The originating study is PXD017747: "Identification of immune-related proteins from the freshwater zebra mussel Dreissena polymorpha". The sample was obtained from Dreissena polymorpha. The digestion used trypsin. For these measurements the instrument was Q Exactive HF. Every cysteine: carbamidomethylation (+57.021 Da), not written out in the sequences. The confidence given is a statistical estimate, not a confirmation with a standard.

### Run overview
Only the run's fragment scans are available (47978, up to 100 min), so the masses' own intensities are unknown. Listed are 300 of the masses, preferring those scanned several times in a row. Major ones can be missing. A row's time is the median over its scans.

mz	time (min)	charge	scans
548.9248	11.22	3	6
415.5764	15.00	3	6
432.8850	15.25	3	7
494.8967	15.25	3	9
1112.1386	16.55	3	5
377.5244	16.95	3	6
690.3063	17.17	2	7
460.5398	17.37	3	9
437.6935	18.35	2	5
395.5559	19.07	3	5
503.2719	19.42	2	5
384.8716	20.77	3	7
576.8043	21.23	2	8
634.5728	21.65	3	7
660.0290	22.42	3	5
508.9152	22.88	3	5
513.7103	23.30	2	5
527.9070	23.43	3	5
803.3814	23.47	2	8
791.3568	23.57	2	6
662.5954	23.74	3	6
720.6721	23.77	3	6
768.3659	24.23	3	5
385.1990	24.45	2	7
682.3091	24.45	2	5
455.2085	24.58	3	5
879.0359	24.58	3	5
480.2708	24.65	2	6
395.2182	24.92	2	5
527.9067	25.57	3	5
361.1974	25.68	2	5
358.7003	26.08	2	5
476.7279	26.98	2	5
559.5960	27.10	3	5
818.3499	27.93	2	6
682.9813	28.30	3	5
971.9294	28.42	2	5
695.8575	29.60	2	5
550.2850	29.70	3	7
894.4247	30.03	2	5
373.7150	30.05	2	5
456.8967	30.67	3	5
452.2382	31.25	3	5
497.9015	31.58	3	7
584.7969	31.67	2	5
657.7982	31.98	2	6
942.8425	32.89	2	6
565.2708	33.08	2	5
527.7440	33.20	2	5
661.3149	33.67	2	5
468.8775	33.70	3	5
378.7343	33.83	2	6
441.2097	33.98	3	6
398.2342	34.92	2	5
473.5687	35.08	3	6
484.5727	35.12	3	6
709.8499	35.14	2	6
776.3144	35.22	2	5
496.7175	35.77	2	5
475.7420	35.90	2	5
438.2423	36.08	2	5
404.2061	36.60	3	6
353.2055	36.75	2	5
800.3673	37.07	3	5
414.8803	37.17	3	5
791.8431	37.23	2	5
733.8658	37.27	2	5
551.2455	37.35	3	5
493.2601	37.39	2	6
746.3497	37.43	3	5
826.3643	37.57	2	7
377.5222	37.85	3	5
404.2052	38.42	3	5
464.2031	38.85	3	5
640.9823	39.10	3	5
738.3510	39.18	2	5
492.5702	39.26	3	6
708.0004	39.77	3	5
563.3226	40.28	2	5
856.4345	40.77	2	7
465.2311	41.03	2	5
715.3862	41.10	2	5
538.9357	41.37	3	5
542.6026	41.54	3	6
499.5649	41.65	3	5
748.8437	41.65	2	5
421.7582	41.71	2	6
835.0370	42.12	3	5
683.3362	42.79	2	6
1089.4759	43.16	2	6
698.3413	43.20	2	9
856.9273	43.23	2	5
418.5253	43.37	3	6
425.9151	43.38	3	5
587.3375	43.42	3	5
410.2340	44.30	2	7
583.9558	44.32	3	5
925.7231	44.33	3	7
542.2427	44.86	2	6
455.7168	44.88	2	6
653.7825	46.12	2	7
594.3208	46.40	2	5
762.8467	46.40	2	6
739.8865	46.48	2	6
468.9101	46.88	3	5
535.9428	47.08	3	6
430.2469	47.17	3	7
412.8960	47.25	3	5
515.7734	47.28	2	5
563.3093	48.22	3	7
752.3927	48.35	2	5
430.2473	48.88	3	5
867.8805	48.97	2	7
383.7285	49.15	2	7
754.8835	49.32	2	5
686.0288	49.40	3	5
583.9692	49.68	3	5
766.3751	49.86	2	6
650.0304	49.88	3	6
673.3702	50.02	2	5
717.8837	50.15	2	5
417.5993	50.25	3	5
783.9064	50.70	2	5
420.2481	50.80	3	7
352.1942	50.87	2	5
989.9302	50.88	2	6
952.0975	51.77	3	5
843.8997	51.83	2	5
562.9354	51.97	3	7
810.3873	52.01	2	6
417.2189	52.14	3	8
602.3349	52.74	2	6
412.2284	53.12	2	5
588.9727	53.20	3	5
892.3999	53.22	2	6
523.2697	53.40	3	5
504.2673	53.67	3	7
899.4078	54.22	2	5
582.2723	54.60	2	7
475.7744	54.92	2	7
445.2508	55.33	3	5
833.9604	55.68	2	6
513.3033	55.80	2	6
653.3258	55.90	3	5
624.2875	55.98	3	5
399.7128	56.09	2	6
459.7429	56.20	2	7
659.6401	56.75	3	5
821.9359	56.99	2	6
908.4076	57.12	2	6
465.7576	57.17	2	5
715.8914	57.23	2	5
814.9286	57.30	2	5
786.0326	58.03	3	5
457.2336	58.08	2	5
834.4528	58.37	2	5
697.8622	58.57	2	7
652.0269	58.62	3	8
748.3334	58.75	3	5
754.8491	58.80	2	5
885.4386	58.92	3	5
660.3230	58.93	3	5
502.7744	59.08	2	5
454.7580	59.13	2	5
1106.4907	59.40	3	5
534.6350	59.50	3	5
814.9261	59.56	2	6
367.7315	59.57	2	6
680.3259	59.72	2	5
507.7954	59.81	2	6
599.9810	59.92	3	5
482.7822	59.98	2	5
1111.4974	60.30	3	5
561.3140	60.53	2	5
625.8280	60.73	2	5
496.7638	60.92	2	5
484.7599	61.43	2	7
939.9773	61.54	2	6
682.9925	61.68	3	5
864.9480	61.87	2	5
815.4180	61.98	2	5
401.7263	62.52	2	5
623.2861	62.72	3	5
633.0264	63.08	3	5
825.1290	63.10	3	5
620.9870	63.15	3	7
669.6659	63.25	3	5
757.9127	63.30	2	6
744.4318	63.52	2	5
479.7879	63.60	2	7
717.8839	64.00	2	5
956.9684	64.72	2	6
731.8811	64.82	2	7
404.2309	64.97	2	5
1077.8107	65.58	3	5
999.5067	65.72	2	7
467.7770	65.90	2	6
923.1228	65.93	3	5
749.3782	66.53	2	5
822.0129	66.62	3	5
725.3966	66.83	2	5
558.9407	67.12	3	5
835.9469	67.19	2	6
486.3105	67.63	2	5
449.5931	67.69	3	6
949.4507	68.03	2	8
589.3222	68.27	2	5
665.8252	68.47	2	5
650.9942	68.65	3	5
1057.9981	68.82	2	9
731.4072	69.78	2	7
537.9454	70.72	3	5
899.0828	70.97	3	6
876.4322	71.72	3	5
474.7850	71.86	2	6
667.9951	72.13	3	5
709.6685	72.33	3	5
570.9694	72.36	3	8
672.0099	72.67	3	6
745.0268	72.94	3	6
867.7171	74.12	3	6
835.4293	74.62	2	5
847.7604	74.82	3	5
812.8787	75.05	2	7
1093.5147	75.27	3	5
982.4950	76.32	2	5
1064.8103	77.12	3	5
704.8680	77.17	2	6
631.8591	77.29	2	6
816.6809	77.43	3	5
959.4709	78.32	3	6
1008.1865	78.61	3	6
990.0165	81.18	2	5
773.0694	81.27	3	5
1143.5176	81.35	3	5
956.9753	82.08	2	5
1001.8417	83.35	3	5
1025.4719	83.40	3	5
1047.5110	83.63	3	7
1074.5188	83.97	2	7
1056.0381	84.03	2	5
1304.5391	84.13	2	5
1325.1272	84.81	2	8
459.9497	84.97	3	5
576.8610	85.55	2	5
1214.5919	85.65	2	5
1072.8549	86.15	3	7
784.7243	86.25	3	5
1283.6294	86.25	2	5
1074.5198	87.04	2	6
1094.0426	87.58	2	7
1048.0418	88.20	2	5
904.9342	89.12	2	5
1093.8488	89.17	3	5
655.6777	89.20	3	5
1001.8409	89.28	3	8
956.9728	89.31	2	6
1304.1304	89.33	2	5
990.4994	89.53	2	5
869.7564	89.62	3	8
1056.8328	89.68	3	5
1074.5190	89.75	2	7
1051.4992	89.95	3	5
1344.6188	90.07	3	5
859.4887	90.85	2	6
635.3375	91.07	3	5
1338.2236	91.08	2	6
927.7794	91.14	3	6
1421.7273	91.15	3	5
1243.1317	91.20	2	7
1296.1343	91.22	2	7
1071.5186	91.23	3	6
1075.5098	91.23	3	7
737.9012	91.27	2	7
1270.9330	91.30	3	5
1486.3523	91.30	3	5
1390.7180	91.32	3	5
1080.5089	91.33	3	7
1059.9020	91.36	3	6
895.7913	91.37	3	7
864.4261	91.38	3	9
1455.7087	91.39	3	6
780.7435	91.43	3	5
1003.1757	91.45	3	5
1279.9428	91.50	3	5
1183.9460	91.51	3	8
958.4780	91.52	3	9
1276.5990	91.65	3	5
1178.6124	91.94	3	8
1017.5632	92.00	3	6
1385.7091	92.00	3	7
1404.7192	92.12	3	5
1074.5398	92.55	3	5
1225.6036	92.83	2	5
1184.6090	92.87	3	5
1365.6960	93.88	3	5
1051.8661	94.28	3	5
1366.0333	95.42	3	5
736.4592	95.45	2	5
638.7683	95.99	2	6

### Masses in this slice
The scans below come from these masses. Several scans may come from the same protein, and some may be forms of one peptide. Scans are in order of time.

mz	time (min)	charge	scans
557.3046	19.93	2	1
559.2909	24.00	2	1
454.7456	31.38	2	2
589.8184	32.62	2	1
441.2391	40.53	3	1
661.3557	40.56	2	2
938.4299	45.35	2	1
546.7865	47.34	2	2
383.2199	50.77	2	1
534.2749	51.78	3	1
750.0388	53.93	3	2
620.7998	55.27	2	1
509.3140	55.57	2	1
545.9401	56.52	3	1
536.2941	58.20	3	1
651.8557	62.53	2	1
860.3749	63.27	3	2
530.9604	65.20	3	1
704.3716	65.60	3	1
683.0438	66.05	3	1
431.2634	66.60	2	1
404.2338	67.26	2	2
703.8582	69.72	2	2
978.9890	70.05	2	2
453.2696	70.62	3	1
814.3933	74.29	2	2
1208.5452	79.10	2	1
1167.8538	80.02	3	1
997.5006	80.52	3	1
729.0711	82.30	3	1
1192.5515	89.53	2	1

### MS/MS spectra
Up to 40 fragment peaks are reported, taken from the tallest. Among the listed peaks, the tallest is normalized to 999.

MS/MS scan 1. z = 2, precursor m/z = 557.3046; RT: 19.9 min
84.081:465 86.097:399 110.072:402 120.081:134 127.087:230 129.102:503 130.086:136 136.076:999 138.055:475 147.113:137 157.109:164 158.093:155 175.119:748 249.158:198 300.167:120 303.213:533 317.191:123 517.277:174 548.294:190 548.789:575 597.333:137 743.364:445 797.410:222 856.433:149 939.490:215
Putative peptide: RTIPEAEAAR [fairly high]
Interpreted peaks: 175.119 [y1]; 317.191 [y3]; 517.277 [y5]; 743.364 [y7]; 597.333 [b5]; 797.410 [b7]; 939.490 [b9]; 157.109 [y1-H2O]; 158.093 [y1-NH3]; 300.167 [y3-NH3]; 548.294 [prec-H2O++]; 548.789 [prec-NH3++]; 86.097 [imm L/I]

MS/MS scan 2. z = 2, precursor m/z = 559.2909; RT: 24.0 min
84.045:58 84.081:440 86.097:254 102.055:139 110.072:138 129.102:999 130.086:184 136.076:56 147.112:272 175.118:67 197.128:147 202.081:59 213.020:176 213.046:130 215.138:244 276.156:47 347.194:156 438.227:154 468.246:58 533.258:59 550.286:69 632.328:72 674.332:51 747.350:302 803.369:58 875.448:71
Putative peptide: ELKDVADAEK [high]
Interpreted peaks: 147.112 [y1]; 276.156 [y2]; 347.194 [y3]; 533.258 [y5]; 632.328 [y6]; 747.350 [y7]; 875.448 [y8]; 438.227 [y8++]; 129.102 [y1-H2O]; 130.086 [y1-NH3]; 468.246 [b4-H2O]; 102.055 [a1]; 215.138 [a2]; 550.286 [prec-H2O++]; 84.045 [imm E-H2O]; 84.081 [imm K-NH3]; 86.097 [imm L/I]

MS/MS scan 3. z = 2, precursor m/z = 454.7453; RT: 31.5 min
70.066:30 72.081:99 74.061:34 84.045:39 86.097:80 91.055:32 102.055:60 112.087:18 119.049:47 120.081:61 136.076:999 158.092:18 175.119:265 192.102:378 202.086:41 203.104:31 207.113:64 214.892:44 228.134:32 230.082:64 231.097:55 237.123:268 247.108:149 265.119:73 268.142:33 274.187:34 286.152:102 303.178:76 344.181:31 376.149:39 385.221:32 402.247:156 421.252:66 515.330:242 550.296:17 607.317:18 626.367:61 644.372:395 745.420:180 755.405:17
Putative peptide: YTELVQR [high]
Interpreted peaks: 175.119 [y1]; 303.178 [y2]; 402.247 [y3]; 515.330 [y4]; 644.372 [y5]; 745.420 [y6]; 265.119 [b2]; 158.092 [y1-NH3]; 286.152 [y2-NH3]; 385.221 [y3-NH3]; 626.367 [y5-H2O]; 247.108 [b2-H2O]; 376.149 [b3-H2O]; 237.123 [a2]; 203.104 [internal TE-CO]; 228.134 [internal VQ]; 231.097 [internal TE]; 344.181 [internal TEL]; 72.081 [imm V]; 74.061 [imm T]; 84.045 [imm E-H2O]; 86.097 [imm L/I]; 102.055 [imm E]; 112.087 [imm R-NH3]; 136.076 [imm Y]

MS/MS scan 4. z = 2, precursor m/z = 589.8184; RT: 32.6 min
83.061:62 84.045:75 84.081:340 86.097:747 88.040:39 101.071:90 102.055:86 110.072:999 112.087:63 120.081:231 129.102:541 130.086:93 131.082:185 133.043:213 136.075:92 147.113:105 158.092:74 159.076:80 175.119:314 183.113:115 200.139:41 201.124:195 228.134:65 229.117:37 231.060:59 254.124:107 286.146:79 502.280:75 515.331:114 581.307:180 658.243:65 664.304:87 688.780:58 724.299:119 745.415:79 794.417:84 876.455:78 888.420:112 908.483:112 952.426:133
Against scan 3, the neutral mass is about 270.15 Da heavier. Recurring here: that scan's y1, y4 and y6.
Putative peptide: NRYTELVQR [high]
Interpreted peaks: 175.119 [y1]; 515.331 [y4]; 745.415 [y6]; 908.483 [y7]; 664.304 [b5]; 876.455 [b7]; 158.092 [y1-NH3]; 286.146 [y2-NH3]; 254.124 [b2-NH3]; 581.307 [prec-NH3++]; 84.045 [imm E-H2O]; 86.097 [imm L/I]; 101.071 [imm Q]; 102.055 [imm E]; 112.087 [imm R-NH3]; 136.075 [imm Y]

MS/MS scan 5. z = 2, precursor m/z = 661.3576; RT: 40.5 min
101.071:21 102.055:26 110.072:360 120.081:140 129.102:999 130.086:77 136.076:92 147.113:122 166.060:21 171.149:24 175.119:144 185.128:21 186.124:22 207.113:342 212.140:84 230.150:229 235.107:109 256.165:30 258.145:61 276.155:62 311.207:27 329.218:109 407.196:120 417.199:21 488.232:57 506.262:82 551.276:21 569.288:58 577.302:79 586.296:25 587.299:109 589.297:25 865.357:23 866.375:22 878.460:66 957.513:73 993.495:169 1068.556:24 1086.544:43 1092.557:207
Putative peptide: TKVDSTLAVMEK [high]
Interpreted peaks: 147.113 [y1]; 276.155 [y2]; 407.196 [y3]; 506.262 [y4]; 577.302 [y5]; 878.460 [y8]; 993.495 [y9]; 1092.557 [y10]; 230.150 [b2]; 329.218 [b3]; 129.102 [y1-H2O]; 130.086 [y1-NH3]; 258.145 [y2-H2O]; 212.140 [b2-H2O]; 311.207 [b3-H2O]; 417.199 [internal DSTL]; 102.055 [imm E]

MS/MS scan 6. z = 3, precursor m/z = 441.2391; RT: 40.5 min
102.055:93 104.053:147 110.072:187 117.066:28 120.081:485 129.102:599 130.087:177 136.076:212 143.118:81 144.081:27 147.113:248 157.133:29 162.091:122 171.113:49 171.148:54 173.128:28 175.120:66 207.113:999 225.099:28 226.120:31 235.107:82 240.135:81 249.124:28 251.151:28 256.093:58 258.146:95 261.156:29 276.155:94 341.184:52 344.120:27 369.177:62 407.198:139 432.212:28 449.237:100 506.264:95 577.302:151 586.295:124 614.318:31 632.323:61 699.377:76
The same neutral mass as scan 5, in a different charge state and at about the same time. The peaks in common include that scan's y1, y2, y3, y4 and y5.
Putative peptide: TKVDSTLAVMEK [high]
Interpreted peaks: 147.113 [y1]; 276.155 [y2]; 407.198 [y3]; 506.264 [y4]; 577.302 [y5]; 632.323 [b6]; 129.102 [y1-H2O]; 130.087 [y1-NH3]; 258.146 [y2-H2O]; 614.318 [b6-H2O]; 102.055 [imm E]; 104.053 [imm M]

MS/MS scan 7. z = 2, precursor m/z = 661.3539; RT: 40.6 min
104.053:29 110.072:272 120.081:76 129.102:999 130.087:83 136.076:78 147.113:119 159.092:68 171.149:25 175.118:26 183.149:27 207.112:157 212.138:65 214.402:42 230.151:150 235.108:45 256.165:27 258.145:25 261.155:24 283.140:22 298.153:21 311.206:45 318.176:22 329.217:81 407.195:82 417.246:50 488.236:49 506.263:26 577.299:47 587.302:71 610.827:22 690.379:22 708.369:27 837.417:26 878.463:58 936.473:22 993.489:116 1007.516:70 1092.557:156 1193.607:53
The same neutral mass as scan 6, at another charge and at about the same time. Shared peaks include that scan's y1, y3, y4 and y5.
Putative peptide: TKVDSTLAVMEK [high]
Interpreted peaks: 147.113 [y1]; 407.195 [y3]; 506.263 [y4]; 577.299 [y5]; 690.379 [y6]; 878.463 [y8]; 993.489 [y9]; 1092.557 [y10]; 610.827 [y11++]; 230.151 [b2]; 329.217 [b3]; 129.102 [y1-H2O]; 130.087 [y1-NH3]; 258.145 [y2-H2O]; 212.138 [b2-H2O]; 311.206 [b3-H2O]; 104.053 [imm M]

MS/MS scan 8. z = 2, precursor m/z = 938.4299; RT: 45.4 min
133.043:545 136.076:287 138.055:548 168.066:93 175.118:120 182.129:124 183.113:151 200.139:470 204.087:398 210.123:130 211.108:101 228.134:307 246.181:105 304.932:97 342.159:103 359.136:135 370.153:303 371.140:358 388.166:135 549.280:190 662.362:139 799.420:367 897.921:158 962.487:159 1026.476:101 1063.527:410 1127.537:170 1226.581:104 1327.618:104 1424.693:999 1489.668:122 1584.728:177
Putative peptide: unidentified

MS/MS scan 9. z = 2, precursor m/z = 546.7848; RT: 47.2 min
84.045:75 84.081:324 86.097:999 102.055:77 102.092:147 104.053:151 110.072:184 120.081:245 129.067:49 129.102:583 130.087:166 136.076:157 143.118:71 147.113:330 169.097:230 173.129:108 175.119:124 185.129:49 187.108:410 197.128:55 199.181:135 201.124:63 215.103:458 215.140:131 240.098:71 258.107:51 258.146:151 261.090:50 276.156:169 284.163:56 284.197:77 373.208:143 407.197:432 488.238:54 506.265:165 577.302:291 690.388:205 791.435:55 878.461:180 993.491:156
Against scan 7, this peptide measures about 229.14 Da lighter. The peaks in common include scan 7's y1, y3, y4, y5, y6, y8 and y9.
Putative peptide: VDSTLAVMEK [high]
Interpreted peaks: 147.113 [y1]; 276.156 [y2]; 407.197 [y3]; 506.265 [y4]; 577.302 [y5]; 690.388 [y6]; 791.435 [y7]; 878.461 [y8]; 993.491 [y9]; 215.103 [b2]; 129.102 [y1-H2O]; 130.087 [y1-NH3]; 258.146 [y2-H2O]; 187.108 [a2]; 185.129 [internal LA]; 197.128 [internal TL-H2O]; 215.140 [internal TL]; 261.090 [internal ME]; 284.197 [internal LAV]; 373.208 [internal STLA]; 84.045 [imm E-H2O]; 84.081 [imm K-NH3]; 86.097 [imm L/I]; 102.055 [imm E]; 104.053 [imm M]

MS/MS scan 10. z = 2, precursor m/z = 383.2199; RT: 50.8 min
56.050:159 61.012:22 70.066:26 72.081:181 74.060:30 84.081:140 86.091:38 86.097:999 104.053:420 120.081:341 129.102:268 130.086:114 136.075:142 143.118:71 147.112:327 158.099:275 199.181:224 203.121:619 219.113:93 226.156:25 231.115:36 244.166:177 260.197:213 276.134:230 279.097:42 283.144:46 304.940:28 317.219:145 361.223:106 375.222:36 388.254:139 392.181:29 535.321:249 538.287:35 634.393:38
Putative peptide: MVFAGIK [high]
Interpreted peaks: 147.112 [y1]; 260.197 [y2]; 317.219 [y3]; 388.254 [y4]; 535.321 [y5]; 634.393 [y6]; 231.115 [b2]; 129.102 [y1-H2O]; 130.086 [y1-NH3]; 203.121 [a2]; 219.113 [internal FA]; 276.134 [internal FAG]; 72.081 [imm V]; 84.081 [imm K-NH3]; 86.097 [imm L/I]; 104.053 [imm M]; 120.081 [imm F]

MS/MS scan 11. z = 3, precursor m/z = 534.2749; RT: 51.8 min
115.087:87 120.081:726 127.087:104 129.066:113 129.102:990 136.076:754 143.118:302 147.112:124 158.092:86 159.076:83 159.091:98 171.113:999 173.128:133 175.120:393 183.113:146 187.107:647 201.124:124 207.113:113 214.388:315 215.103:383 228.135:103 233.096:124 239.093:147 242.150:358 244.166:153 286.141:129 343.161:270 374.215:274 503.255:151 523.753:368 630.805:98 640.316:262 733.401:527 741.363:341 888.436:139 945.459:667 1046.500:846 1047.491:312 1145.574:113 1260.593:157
Putative peptide: IGAVDVTGFTHEQAR [high]
Interpreted peaks: 175.120 [y1]; 374.215 [y3]; 503.255 [y4]; 640.316 [y5]; 741.363 [y6]; 888.436 [y7]; 945.459 [y8]; 1046.500 [y9]; 523.753 [y9++]; 1145.574 [y10]; 1260.593 [y11]; 630.805 [y11++]; 171.113 [b2]; 242.150 [b3]; 158.092 [y1-NH3]; 143.118 [a2]; 129.066 [internal GA]; 159.076 [internal TG]; 173.128 [internal VT-CO]; 183.113 [internal VT-H2O]; 187.107 [internal VD-CO]; 201.124 [internal VT]; 215.103 [internal VD]; 228.135 [internal GAV]; 286.141 [internal AVD]; 343.161 [internal GAVD]; 120.081 [imm F]

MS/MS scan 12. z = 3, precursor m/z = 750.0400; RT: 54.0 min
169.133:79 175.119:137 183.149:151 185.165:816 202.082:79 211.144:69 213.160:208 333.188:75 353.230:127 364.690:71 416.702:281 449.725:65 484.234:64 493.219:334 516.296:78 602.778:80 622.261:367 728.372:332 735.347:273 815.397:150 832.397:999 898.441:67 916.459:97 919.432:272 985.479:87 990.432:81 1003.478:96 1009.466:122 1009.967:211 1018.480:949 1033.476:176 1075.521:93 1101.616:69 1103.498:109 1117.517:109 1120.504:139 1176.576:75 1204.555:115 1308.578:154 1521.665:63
Putative peptide: VLPVRYPDSTSNSPLECASR [high]
Interpreted peaks: 175.119 [y1]; 333.188 [y3]; 493.219 [y4]; 622.261 [y5]; 735.347 [y6]; 832.397 [y7]; 416.702 [y7++]; 919.432 [y8]; 1033.476 [y9]; 1120.504 [y10]; 1308.578 [y12]; 1018.480 [y18++]; 213.160 [b2]; 1009.466 [y18-H2O++]; 1009.967 [y18-NH3++]; 185.165 [a2]; 183.149 [internal LP-CO]; 202.082 [internal SN]; 211.144 [internal LP]; 353.230 [internal PVR]; 516.296 [internal PVRY]; 728.372 [internal PVRYPD]

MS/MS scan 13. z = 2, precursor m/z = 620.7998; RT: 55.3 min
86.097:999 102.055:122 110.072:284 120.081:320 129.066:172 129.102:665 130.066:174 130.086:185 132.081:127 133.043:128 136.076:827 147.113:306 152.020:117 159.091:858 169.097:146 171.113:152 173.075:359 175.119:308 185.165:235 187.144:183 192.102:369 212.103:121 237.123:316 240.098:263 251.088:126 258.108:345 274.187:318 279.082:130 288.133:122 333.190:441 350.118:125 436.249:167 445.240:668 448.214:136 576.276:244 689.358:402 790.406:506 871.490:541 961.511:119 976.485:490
Putative peptide: YTWTLQDGTR [high]
Interpreted peaks: 175.119 [y1]; 333.190 [y3]; 448.214 [y4]; 576.276 [y5]; 689.358 [y6]; 790.406 [y7]; 976.485 [y8]; 237.123 [a2]; 288.133 [internal TW]; 86.097 [imm L/I]; 136.076 [imm Y]; 159.091 [imm W]

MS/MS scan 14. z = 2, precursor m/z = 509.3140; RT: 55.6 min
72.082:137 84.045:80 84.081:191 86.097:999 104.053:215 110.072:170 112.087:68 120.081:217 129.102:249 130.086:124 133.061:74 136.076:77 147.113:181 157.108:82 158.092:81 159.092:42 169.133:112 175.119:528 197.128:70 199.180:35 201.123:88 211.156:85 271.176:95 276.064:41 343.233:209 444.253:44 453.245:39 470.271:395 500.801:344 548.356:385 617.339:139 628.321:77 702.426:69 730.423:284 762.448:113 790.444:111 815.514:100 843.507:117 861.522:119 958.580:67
Putative peptide: RVVDFLIR [high]
Interpreted peaks: 175.119 [y1]; 548.356 [y4]; 762.448 [y6]; 861.522 [y7]; 470.271 [b4]; 617.339 [b5]; 730.423 [b6]; 843.507 [b7]; 157.108 [y1-H2O]; 158.092 [y1-NH3]; 271.176 [y2-NH3]; 453.245 [b4-NH3]; 702.426 [a6]; 815.514 [a7]; 500.801 [prec-NH3++]; 72.082 [imm V]; 86.097 [imm L/I]; 112.087 [imm R-NH3]; 120.081 [imm F]

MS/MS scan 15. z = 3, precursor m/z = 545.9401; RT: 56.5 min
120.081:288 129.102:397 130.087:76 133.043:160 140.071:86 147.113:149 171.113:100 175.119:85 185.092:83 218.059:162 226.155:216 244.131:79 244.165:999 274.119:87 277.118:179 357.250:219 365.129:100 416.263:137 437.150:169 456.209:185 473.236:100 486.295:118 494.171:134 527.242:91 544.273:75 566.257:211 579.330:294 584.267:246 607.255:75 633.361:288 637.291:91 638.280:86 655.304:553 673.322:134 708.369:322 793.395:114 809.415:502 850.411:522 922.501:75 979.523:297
Putative peptide: ETDKQALGCFELPK [high]
Interpreted peaks: 147.113 [y1]; 244.165 [y2]; 357.250 [y3]; 486.295 [y4]; 633.361 [y5]; 793.395 [y6]; 850.411 [y7]; 673.322 [b6]; 129.102 [y1-H2O]; 130.087 [y1-NH3]; 226.155 [y2-H2O]; 456.209 [b4-H2O]; 584.267 [b5-H2O]; 655.304 [b6-H2O]; 218.059 [internal GC]; 244.131 [internal DK]; 277.118 [internal FE]; 365.129 [internal GCF]; 437.150 [internal CFE]; 473.236 [internal TDKQ]; 494.171 [internal GCFE]; 120.081 [imm F]; 133.043 [imm C(cam)]
Further peaks fit a co-eluting peptide: LGLTEYAAVR (2+), giving 171.113 [b2]; 175.119 [y1]; 416.263 [y4]; 708.369 [y6]; 809.415 [y7]; 922.501 [y8]; 979.523 [y9]

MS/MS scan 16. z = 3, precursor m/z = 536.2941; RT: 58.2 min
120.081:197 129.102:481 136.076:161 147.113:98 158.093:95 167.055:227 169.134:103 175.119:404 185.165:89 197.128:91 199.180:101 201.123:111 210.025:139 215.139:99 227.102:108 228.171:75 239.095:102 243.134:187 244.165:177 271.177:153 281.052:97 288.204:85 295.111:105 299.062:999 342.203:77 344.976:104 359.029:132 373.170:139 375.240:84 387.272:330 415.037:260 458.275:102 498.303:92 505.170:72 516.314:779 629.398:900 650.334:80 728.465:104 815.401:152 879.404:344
Putative peptide: KVFM(ox)QNDVIEVLR [high]
Interpreted peaks: 175.119 [y1]; 288.204 [y2]; 387.272 [y3]; 516.314 [y4]; 629.398 [y5]; 728.465 [y6]; 228.171 [b2]; 375.240 [b3]; 650.334 [b5]; 879.404 [b7]; 158.093 [y1-NH3]; 271.177 [y2-NH3]; 498.303 [y4-H2O]; 458.275 [b4-CH4SO]; 815.401 [b7-CH4SO]; 215.139 [internal IE-CO]; 243.134 [internal IE]; 295.111 [internal FM(ox)]; 342.203 [internal VIE]; 505.170 [internal M(ox)QND]; 120.081 [imm F]

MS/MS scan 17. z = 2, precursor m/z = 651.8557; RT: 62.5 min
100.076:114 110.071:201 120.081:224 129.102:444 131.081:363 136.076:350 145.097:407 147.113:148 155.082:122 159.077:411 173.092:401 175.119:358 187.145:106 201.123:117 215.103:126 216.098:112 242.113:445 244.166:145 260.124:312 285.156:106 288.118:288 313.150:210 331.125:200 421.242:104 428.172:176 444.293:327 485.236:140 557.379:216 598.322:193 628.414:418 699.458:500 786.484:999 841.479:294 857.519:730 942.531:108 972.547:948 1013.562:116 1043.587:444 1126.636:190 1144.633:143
Putative peptide: SATADASAALGLVR [high]
Interpreted peaks: 175.119 [y1]; 444.293 [y4]; 557.379 [y5]; 628.414 [y6]; 699.458 [y7]; 786.484 [y8]; 857.519 [y9]; 972.547 [y10]; 1043.587 [y11]; 1144.633 [y12]; 159.077 [b2]; 260.124 [b3]; 242.113 [b3-H2O]; 313.150 [b4-H2O]; 131.081 [a2]; 145.097 [internal AT-CO]; 155.082 [internal AT-H2O]; 173.092 [internal AT]; 288.118 [internal TAD]

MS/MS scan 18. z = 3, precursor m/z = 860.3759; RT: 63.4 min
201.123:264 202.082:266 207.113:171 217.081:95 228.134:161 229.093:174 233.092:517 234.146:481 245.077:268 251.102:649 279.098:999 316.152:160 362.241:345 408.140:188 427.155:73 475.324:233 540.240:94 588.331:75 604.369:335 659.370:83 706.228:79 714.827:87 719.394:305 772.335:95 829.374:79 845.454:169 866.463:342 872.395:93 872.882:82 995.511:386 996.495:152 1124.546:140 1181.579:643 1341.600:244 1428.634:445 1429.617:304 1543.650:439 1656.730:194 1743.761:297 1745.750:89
Putative peptide: YDESNNLSLDSCGEEFDELKSK [high]
Interpreted peaks: 234.146 [y2]; 362.241 [y3]; 475.324 [y4]; 604.369 [y5]; 719.394 [y6]; 866.463 [y7]; 995.511 [y8]; 1124.546 [y9]; 1181.579 [y10]; 1341.600 [y11]; 1428.634 [y12]; 714.827 [y12++]; 1543.650 [y13]; 772.335 [y13++]; 1656.730 [y14]; 1743.761 [y15]; 872.395 [y15++]; 279.098 [b2]; 408.140 [b3]; 706.228 [b6-NH3]; 251.102 [a2]; 201.123 [internal LS]; 202.082 [internal SN]; 217.081 [internal ES]; 228.134 [internal NL]; 229.093 [internal NN]; 245.077 [internal DE]; 316.152 [internal SLD]

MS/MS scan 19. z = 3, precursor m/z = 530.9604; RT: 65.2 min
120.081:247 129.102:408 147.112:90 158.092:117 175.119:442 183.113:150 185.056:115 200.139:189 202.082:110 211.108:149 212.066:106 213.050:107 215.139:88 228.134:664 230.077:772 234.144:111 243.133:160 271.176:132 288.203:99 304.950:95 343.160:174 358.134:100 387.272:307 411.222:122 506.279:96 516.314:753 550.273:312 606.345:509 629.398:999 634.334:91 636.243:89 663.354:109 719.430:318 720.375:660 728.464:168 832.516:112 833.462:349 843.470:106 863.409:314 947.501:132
Compared with scan 16, the neutral mass is about 16.00 Da lighter. Recurring here: that scan's y1, y2, y3, y4, y5 and y6. Shifted by that mass: scan 16's b5 to 634.334, b7 to 863.409.
Putative peptide: KVFMQNDVIEVLR [high]
Interpreted peaks: 175.119 [y1]; 288.203 [y2]; 387.272 [y3]; 516.314 [y4]; 629.398 [y5]; 728.464 [y6]; 506.279 [b4]; 634.334 [b5]; 863.409 [b7]; 158.092 [y1-NH3]; 271.176 [y2-NH3]; 606.345 [a5]; 358.134 [internal QND]; 120.081 [imm F]
Further peaks fit a co-eluting peptide: INIGINGFGR (2+), giving 228.134 [b2]; 550.273 [y5]; 663.354 [y6]; 720.375 [y7]; 833.462 [y8]; 947.501 [y9]

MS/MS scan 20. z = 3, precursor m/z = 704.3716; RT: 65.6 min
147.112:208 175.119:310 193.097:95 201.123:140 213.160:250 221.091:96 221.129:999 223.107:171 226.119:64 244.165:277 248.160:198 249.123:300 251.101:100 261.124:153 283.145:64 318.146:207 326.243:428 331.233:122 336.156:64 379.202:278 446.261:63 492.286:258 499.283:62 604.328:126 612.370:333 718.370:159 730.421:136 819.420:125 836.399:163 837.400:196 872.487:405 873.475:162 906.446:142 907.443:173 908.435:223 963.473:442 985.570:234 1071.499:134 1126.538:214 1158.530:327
Putative peptide: AAIDKIPYIYGSTNSADALK [high]
Interpreted peaks: 147.112 [y1]; 331.233 [y3]; 446.261 [y4]; 604.328 [y6]; 718.370 [y7]; 819.420 [y8]; 906.446 [y9]; 963.473 [y10]; 1126.538 [y11]; 499.283 [b5]; 612.370 [b6]; 872.487 [b8]; 985.570 [b9]

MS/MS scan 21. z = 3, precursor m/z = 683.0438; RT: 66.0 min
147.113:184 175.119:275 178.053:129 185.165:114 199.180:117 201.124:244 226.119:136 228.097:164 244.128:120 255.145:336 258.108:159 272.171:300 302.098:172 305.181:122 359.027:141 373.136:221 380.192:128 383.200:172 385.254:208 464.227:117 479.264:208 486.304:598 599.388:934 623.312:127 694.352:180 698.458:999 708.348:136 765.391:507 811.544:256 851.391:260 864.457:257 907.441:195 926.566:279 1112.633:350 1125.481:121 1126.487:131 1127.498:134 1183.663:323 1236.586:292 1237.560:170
Putative peptide: AADKPPNAVAGEDIVITLPR [high]
Interpreted peaks: 175.119 [y1]; 272.171 [y2]; 385.254 [y3]; 486.304 [y4]; 599.388 [y5]; 698.458 [y6]; 811.544 [y7]; 926.566 [y8]; 1112.633 [y10]; 1183.663 [y11]; 258.108 [b3]; 694.352 [b7]; 765.391 [b8]; 383.200 [b8++]; 864.457 [b9]; 1236.586 [b13]; 255.145 [y2-NH3]; 244.128 [internal DK]; 302.098 [internal GED]; 373.136 [internal AGED]; 380.192 [internal PPNA]; 479.264 [internal PPNAV]

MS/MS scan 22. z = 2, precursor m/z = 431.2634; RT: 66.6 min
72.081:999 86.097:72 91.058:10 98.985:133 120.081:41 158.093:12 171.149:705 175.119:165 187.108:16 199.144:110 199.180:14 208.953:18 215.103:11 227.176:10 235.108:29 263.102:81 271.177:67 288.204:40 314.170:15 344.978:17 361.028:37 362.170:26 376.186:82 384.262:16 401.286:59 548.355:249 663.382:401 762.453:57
Against scan 14, the neutral mass is about 156.10 Da lighter. Recurring here: scan 14's y1, y4 and y6. Moved by the same mass: scan 14's b4 to 314.170 (b3 here).
Putative peptide: VVDFLIR [high]
Interpreted peaks: 175.119 [y1]; 288.204 [y2]; 401.286 [y3]; 548.355 [y4]; 663.382 [y5]; 762.453 [y6]; 199.144 [b2]; 314.170 [b3]; 158.093 [y1-NH3]; 271.177 [y2-NH3]; 384.262 [y3-NH3]; 171.149 [a2]; 187.108 [internal VD-CO]; 199.180 [internal LI-CO]; 215.103 [internal VD]; 227.176 [internal LI]; 235.108 [internal DF-CO]; 263.102 [internal DF]; 362.170 [internal VDF]; 376.186 [internal DFL]; 72.081 [imm V]; 86.097 [imm L/I]; 120.081 [imm F]

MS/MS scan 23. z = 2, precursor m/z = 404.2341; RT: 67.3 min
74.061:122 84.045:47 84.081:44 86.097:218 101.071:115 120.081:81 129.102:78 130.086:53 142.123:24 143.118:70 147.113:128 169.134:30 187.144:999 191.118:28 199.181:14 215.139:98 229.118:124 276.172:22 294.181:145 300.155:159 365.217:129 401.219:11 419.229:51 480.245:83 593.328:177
Putative peptide: TLLDAFK [high]
Interpreted peaks: 147.113 [y1]; 294.181 [y2]; 365.217 [y3]; 480.245 [y4]; 593.328 [y5]; 215.139 [b2]; 129.102 [y1-H2O]; 130.086 [y1-NH3]; 276.172 [y2-H2O]; 74.061 [a1]; 187.144 [a2]; 229.118 [internal LD]; 300.155 [internal LDA]; 84.081 [imm K-NH3]; 86.097 [imm L/I]; 120.081 [imm F]

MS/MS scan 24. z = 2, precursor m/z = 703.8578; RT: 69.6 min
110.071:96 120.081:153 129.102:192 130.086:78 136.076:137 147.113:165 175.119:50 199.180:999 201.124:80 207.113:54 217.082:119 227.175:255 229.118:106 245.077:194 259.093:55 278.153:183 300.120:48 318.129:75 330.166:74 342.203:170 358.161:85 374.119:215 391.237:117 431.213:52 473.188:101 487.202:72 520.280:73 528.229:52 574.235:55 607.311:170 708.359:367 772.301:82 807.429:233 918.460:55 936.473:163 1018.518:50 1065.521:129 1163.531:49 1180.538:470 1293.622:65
Putative peptide: LLDEEVTSEIMK [high]
Interpreted peaks: 147.113 [y1]; 278.153 [y2]; 391.237 [y3]; 520.280 [y4]; 607.311 [y5]; 708.359 [y6]; 807.429 [y7]; 936.473 [y8]; 1065.521 [y9]; 1180.538 [y10]; 1293.622 [y11]; 227.175 [b2]; 342.203 [b3]; 129.102 [y1-H2O]; 130.086 [y1-NH3]; 918.460 [y8-H2O]; 199.180 [a2]; 201.124 [internal VT]; 217.082 [internal SE]; 229.118 [internal LD]; 245.077 [internal DE]; 259.093 [internal EE]; 300.120 [internal TSE-H2O]; 318.129 [internal TSE]; 330.166 [internal EVT]; 358.161 [internal LDE]; 374.119 [internal DEE]; 431.213 [internal TSEI]; 473.188 [internal DEEV]; 487.202 [internal LDEE]

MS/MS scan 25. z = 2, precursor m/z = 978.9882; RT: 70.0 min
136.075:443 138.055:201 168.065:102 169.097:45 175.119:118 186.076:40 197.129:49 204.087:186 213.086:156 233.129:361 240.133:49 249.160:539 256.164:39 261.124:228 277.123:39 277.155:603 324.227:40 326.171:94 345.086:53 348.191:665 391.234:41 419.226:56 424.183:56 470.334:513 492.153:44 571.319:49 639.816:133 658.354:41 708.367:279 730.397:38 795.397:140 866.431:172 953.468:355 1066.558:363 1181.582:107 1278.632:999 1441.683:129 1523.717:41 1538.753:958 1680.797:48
Putative peptide: not identified

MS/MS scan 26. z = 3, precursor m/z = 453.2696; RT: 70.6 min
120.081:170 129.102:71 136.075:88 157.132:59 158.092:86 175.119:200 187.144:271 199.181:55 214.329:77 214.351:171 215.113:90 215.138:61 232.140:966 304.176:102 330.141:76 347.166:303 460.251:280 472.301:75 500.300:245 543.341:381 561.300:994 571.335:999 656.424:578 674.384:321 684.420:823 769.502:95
Putative peptide: RFPVALITLDGR [high]
Interpreted peaks: 175.119 [y1]; 232.140 [y2]; 347.166 [y3]; 460.251 [y4]; 561.300 [y5]; 674.384 [y6]; 304.176 [b2]; 500.300 [b4]; 571.335 [b5]; 684.420 [b6]; 158.092 [y1-NH3]; 215.113 [y2-NH3]; 330.141 [y3-NH3]; 472.301 [a4]; 543.341 [a5]; 656.424 [a6]; 187.144 [internal IT-CO]; 215.138 [internal IT]; 120.081 [imm F]

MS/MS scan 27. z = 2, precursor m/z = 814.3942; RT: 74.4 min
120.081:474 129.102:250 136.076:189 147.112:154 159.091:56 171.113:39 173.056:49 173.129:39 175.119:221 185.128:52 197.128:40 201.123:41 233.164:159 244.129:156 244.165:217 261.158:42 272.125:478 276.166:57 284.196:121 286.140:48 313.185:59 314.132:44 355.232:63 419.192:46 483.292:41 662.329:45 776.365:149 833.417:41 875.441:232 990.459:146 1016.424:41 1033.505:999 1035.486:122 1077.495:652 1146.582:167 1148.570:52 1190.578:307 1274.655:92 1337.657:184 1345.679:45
Putative peptide: unidentified

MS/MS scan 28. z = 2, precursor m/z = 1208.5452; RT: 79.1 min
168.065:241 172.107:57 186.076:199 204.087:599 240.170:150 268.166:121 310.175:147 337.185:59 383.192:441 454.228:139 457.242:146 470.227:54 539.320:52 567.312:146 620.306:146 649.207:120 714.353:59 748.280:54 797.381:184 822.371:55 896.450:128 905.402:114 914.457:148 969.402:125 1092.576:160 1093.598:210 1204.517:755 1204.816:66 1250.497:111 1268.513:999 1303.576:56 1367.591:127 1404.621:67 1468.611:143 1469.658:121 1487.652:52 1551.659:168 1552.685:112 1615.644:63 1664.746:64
Putative peptide: FSPGIDALM(ox)TVPSDM(ox)SDYFYK [fairly high]
Interpreted peaks: 310.175 [y2]; 457.242 [y3]; 620.306 [y4]; 822.371 [y6]; 969.402 [y7]; 1268.513 [y10]; 1367.591 [y11]; 1468.611 [y12]; 1615.644 [y13]; 905.402 [y7-CH4SO]; 1204.517 [y10-CH4SO]; 1250.497 [y10-H2O]; 1303.576 [y11-CH4SO]; 1404.621 [y12-CH4SO]; 1551.659 [y13-CH4SO]; 1664.746 [y14-CH4SO]; 268.166 [internal PGI]; 383.192 [internal PGID]; 454.228 [internal PGIDA]; 567.312 [internal PGIDAL]; 649.207 [internal PSDM(ox)SD]

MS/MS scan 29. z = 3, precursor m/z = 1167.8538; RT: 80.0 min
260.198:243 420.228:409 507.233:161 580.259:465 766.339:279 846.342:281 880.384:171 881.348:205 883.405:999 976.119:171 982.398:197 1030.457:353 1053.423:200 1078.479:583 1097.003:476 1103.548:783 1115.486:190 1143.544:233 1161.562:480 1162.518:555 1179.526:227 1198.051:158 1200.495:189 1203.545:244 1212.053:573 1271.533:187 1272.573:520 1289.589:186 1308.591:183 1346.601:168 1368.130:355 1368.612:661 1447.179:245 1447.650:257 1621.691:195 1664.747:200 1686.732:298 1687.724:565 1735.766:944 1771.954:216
Putative peptide: unknown

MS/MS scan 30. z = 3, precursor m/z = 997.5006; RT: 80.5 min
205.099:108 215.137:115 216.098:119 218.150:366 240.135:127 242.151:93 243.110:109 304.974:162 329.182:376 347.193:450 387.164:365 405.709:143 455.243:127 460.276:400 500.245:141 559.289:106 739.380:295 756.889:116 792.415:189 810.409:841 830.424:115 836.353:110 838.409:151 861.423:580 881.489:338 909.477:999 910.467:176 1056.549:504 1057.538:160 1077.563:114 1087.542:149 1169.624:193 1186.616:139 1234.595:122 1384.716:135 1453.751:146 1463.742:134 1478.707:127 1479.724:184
Putative peptide: RDDIPAAAVFLTNQASNENNEFLIEAK [high]
Interpreted peaks: 218.150 [y2]; 347.193 [y3]; 460.276 [y4]; 1077.563 [y9]; 1478.707 [y13]; 387.164 [b3]; 500.245 [b4]; 739.380 [b7]; 810.409 [b8]; 405.709 [b8++]; 909.477 [b9]; 455.243 [b9++]; 1056.549 [b10]; 1169.624 [b11]; 1384.716 [b13]; 756.889 [b14++]; 792.415 [b15++]; 329.182 [y3-H2O]; 881.489 [a9]; 215.137 [internal LT]; 216.098 [internal TN]; 240.135 [internal PAA]; 242.151 [internal AAV]; 243.110 [internal NQ]

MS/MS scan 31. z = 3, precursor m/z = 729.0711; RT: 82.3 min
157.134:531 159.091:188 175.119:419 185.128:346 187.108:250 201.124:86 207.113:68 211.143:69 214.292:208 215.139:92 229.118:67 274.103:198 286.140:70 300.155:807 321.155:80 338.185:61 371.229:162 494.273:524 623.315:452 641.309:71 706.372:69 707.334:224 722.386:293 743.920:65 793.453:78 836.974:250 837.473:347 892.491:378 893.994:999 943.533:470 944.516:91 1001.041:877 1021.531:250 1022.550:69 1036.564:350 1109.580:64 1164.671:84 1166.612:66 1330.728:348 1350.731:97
Putative peptide: LADVNSVRPLVEGLVEGVYR [high]
Interpreted peaks: 175.119 [y1]; 338.185 [y2]; 494.273 [y4]; 623.315 [y5]; 722.386 [y6]; 892.491 [y8]; 1021.531 [y9]; 1330.728 [y12]; 743.920 [y13++]; 793.453 [y14++]; 836.974 [y15++]; 893.994 [y16++]; 943.533 [y17++]; 1001.041 [y18++]; 1036.564 [y19++]; 185.128 [b2]; 300.155 [b3]; 1164.671 [b11]; 1350.731 [b13]; 321.155 [y2-NH3]; 157.134 [a2]; 187.108 [internal SV]; 201.124 [internal VE-CO]; 211.143 [internal PL]; 229.118 [internal VE]; 286.140 [internal ADV]; 837.473 [y15++ isotope]

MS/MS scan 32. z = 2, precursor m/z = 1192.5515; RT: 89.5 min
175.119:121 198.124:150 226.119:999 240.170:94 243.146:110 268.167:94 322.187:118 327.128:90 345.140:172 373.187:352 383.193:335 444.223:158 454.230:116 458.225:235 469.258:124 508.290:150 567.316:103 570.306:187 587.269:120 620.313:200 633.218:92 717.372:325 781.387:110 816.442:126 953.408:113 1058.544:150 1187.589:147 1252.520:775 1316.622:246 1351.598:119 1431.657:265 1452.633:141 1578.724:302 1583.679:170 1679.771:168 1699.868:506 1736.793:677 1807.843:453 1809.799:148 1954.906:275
Putative peptide: FSPGIDALMTVPSDMSDYFYK [fairly high]
Interpreted peaks: 620.313 [y4]; 953.408 [y7]; 1252.520 [y10]; 1351.598 [y11]; 1452.633 [y12]; 1583.679 [y13]

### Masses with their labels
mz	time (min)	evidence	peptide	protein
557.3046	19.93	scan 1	RTIPEAEAAR	Uncharacterized protein (A0A9D4I679)
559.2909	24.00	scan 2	ELKDVADAEK	Protein disulfide-isomerase (A0A9D4QRL5)
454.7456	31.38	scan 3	YTELVQR	Uncharacterized protein (A0A9D4KAV0)
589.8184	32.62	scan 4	NRYTELVQR	Uncharacterized protein (A0A9D4KAV0)
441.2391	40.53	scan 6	TKVDSTLAVMEK	C1q domain-containing protein (A0A9D4FVU6)
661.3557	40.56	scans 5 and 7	TKVDSTLAVMEK	C1q domain-containing protein (A0A9D4FVU6)
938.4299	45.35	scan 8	unknown	-
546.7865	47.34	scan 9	VDSTLAVMEK	C1q domain-containing protein (A0A9D4FVU6)
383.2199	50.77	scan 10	MVFAGIK	Cytochrome c domain-containing protein (A0A9D4FHL8)
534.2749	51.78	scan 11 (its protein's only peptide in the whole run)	IGAVDVTGFTHEQAR	PDZ domain-containing protein (A0A9D4GZ89) (rests on one peptide)
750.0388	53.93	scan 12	VLPVRYPDSTSNSPLECASR	WSC domain-containing protein (A0A9D4FAE9)
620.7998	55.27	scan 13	YTWTLQDGTR	Uncharacterized protein (A0A9D4I679)
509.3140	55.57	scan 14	RVVDFLIR	Uncharacterized protein (A0A9D4KAV0)
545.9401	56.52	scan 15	ETDKQALGCFELPK	Uncharacterized protein (A0A9D4R964)
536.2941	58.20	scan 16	KVFM(ox)QNDVIEVLR	Uncharacterized protein (A0A9D4DKA0)
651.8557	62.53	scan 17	SATADASAALGLVR	Uncharacterized protein (A0A9D4I679)
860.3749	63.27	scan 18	YDESNNLSLDSCGEEFDELKSK	Coactosin-like protein (A0A9D4DYX7)
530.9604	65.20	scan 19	KVFMQNDVIEVLR	Uncharacterized protein (A0A9D4DKA0)
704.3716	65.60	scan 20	AAIDKIPYIYGSTNSADALK	Uncharacterized protein (A0A9D4I679)
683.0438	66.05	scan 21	AADKPPNAVAGEDIVITLPR	Uncharacterized protein (A0A9D4I679)
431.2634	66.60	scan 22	VVDFLIR	Uncharacterized protein (A0A9D4KAV0)
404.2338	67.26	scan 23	TLLDAFK	Uncharacterized protein (A0A9D4QPB3)
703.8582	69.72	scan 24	LLDEEVTSEIMK	Uncharacterized protein (A0A9D4KAV0)
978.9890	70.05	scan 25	unknown	-
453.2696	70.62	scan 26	RFPVALITLDGR	Uncharacterized protein (A0A9D4I679)
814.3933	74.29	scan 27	unknown	-
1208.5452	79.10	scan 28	FSPGIDALM(ox)TVPSDM(ox)SDYFYK	Uncharacterized protein (A0A9D4KAV0)
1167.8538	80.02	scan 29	unknown	-
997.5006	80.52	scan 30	RDDIPAAAVFLTNQASNENNEFLIEAK	Uncharacterized protein (A0A9D4I679)
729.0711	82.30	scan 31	LADVNSVRPLVEGLVEGVYR	Uncharacterized protein (A0A9D4I679)
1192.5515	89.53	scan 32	FSPGIDALMTVPSDMSDYFYK	Uncharacterized protein (A0A9D4KAV0)

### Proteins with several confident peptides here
- Scans 1, 13, 17, 20, 21, 26, 30 and 31: 8 peptides of Uncharacterized protein (DPMN_184266, A0A9D4I679). These scans cover residues 360-373, 383-409, 1319-1338, 1373-1382, 1454-1465, 1476-1485, 1952-1971 and 1994-2013 of its 3539 residues.
- Scans 3, 4, 14, 22, 24, 28 and 32: 6 peptides of Uncharacterized protein (DPMN_109762, A0A9D4KAV0). These scans cover residues 62-82, 111-122, 229-236 and 415-423 of its 427 residues.
- Scans 5, 6, 7 and 9: 2 peptides of C1q domain-containing protein (DPMN_133695, A0A9D4FVU6). These scans cover residues 74-85 of its 278 residues.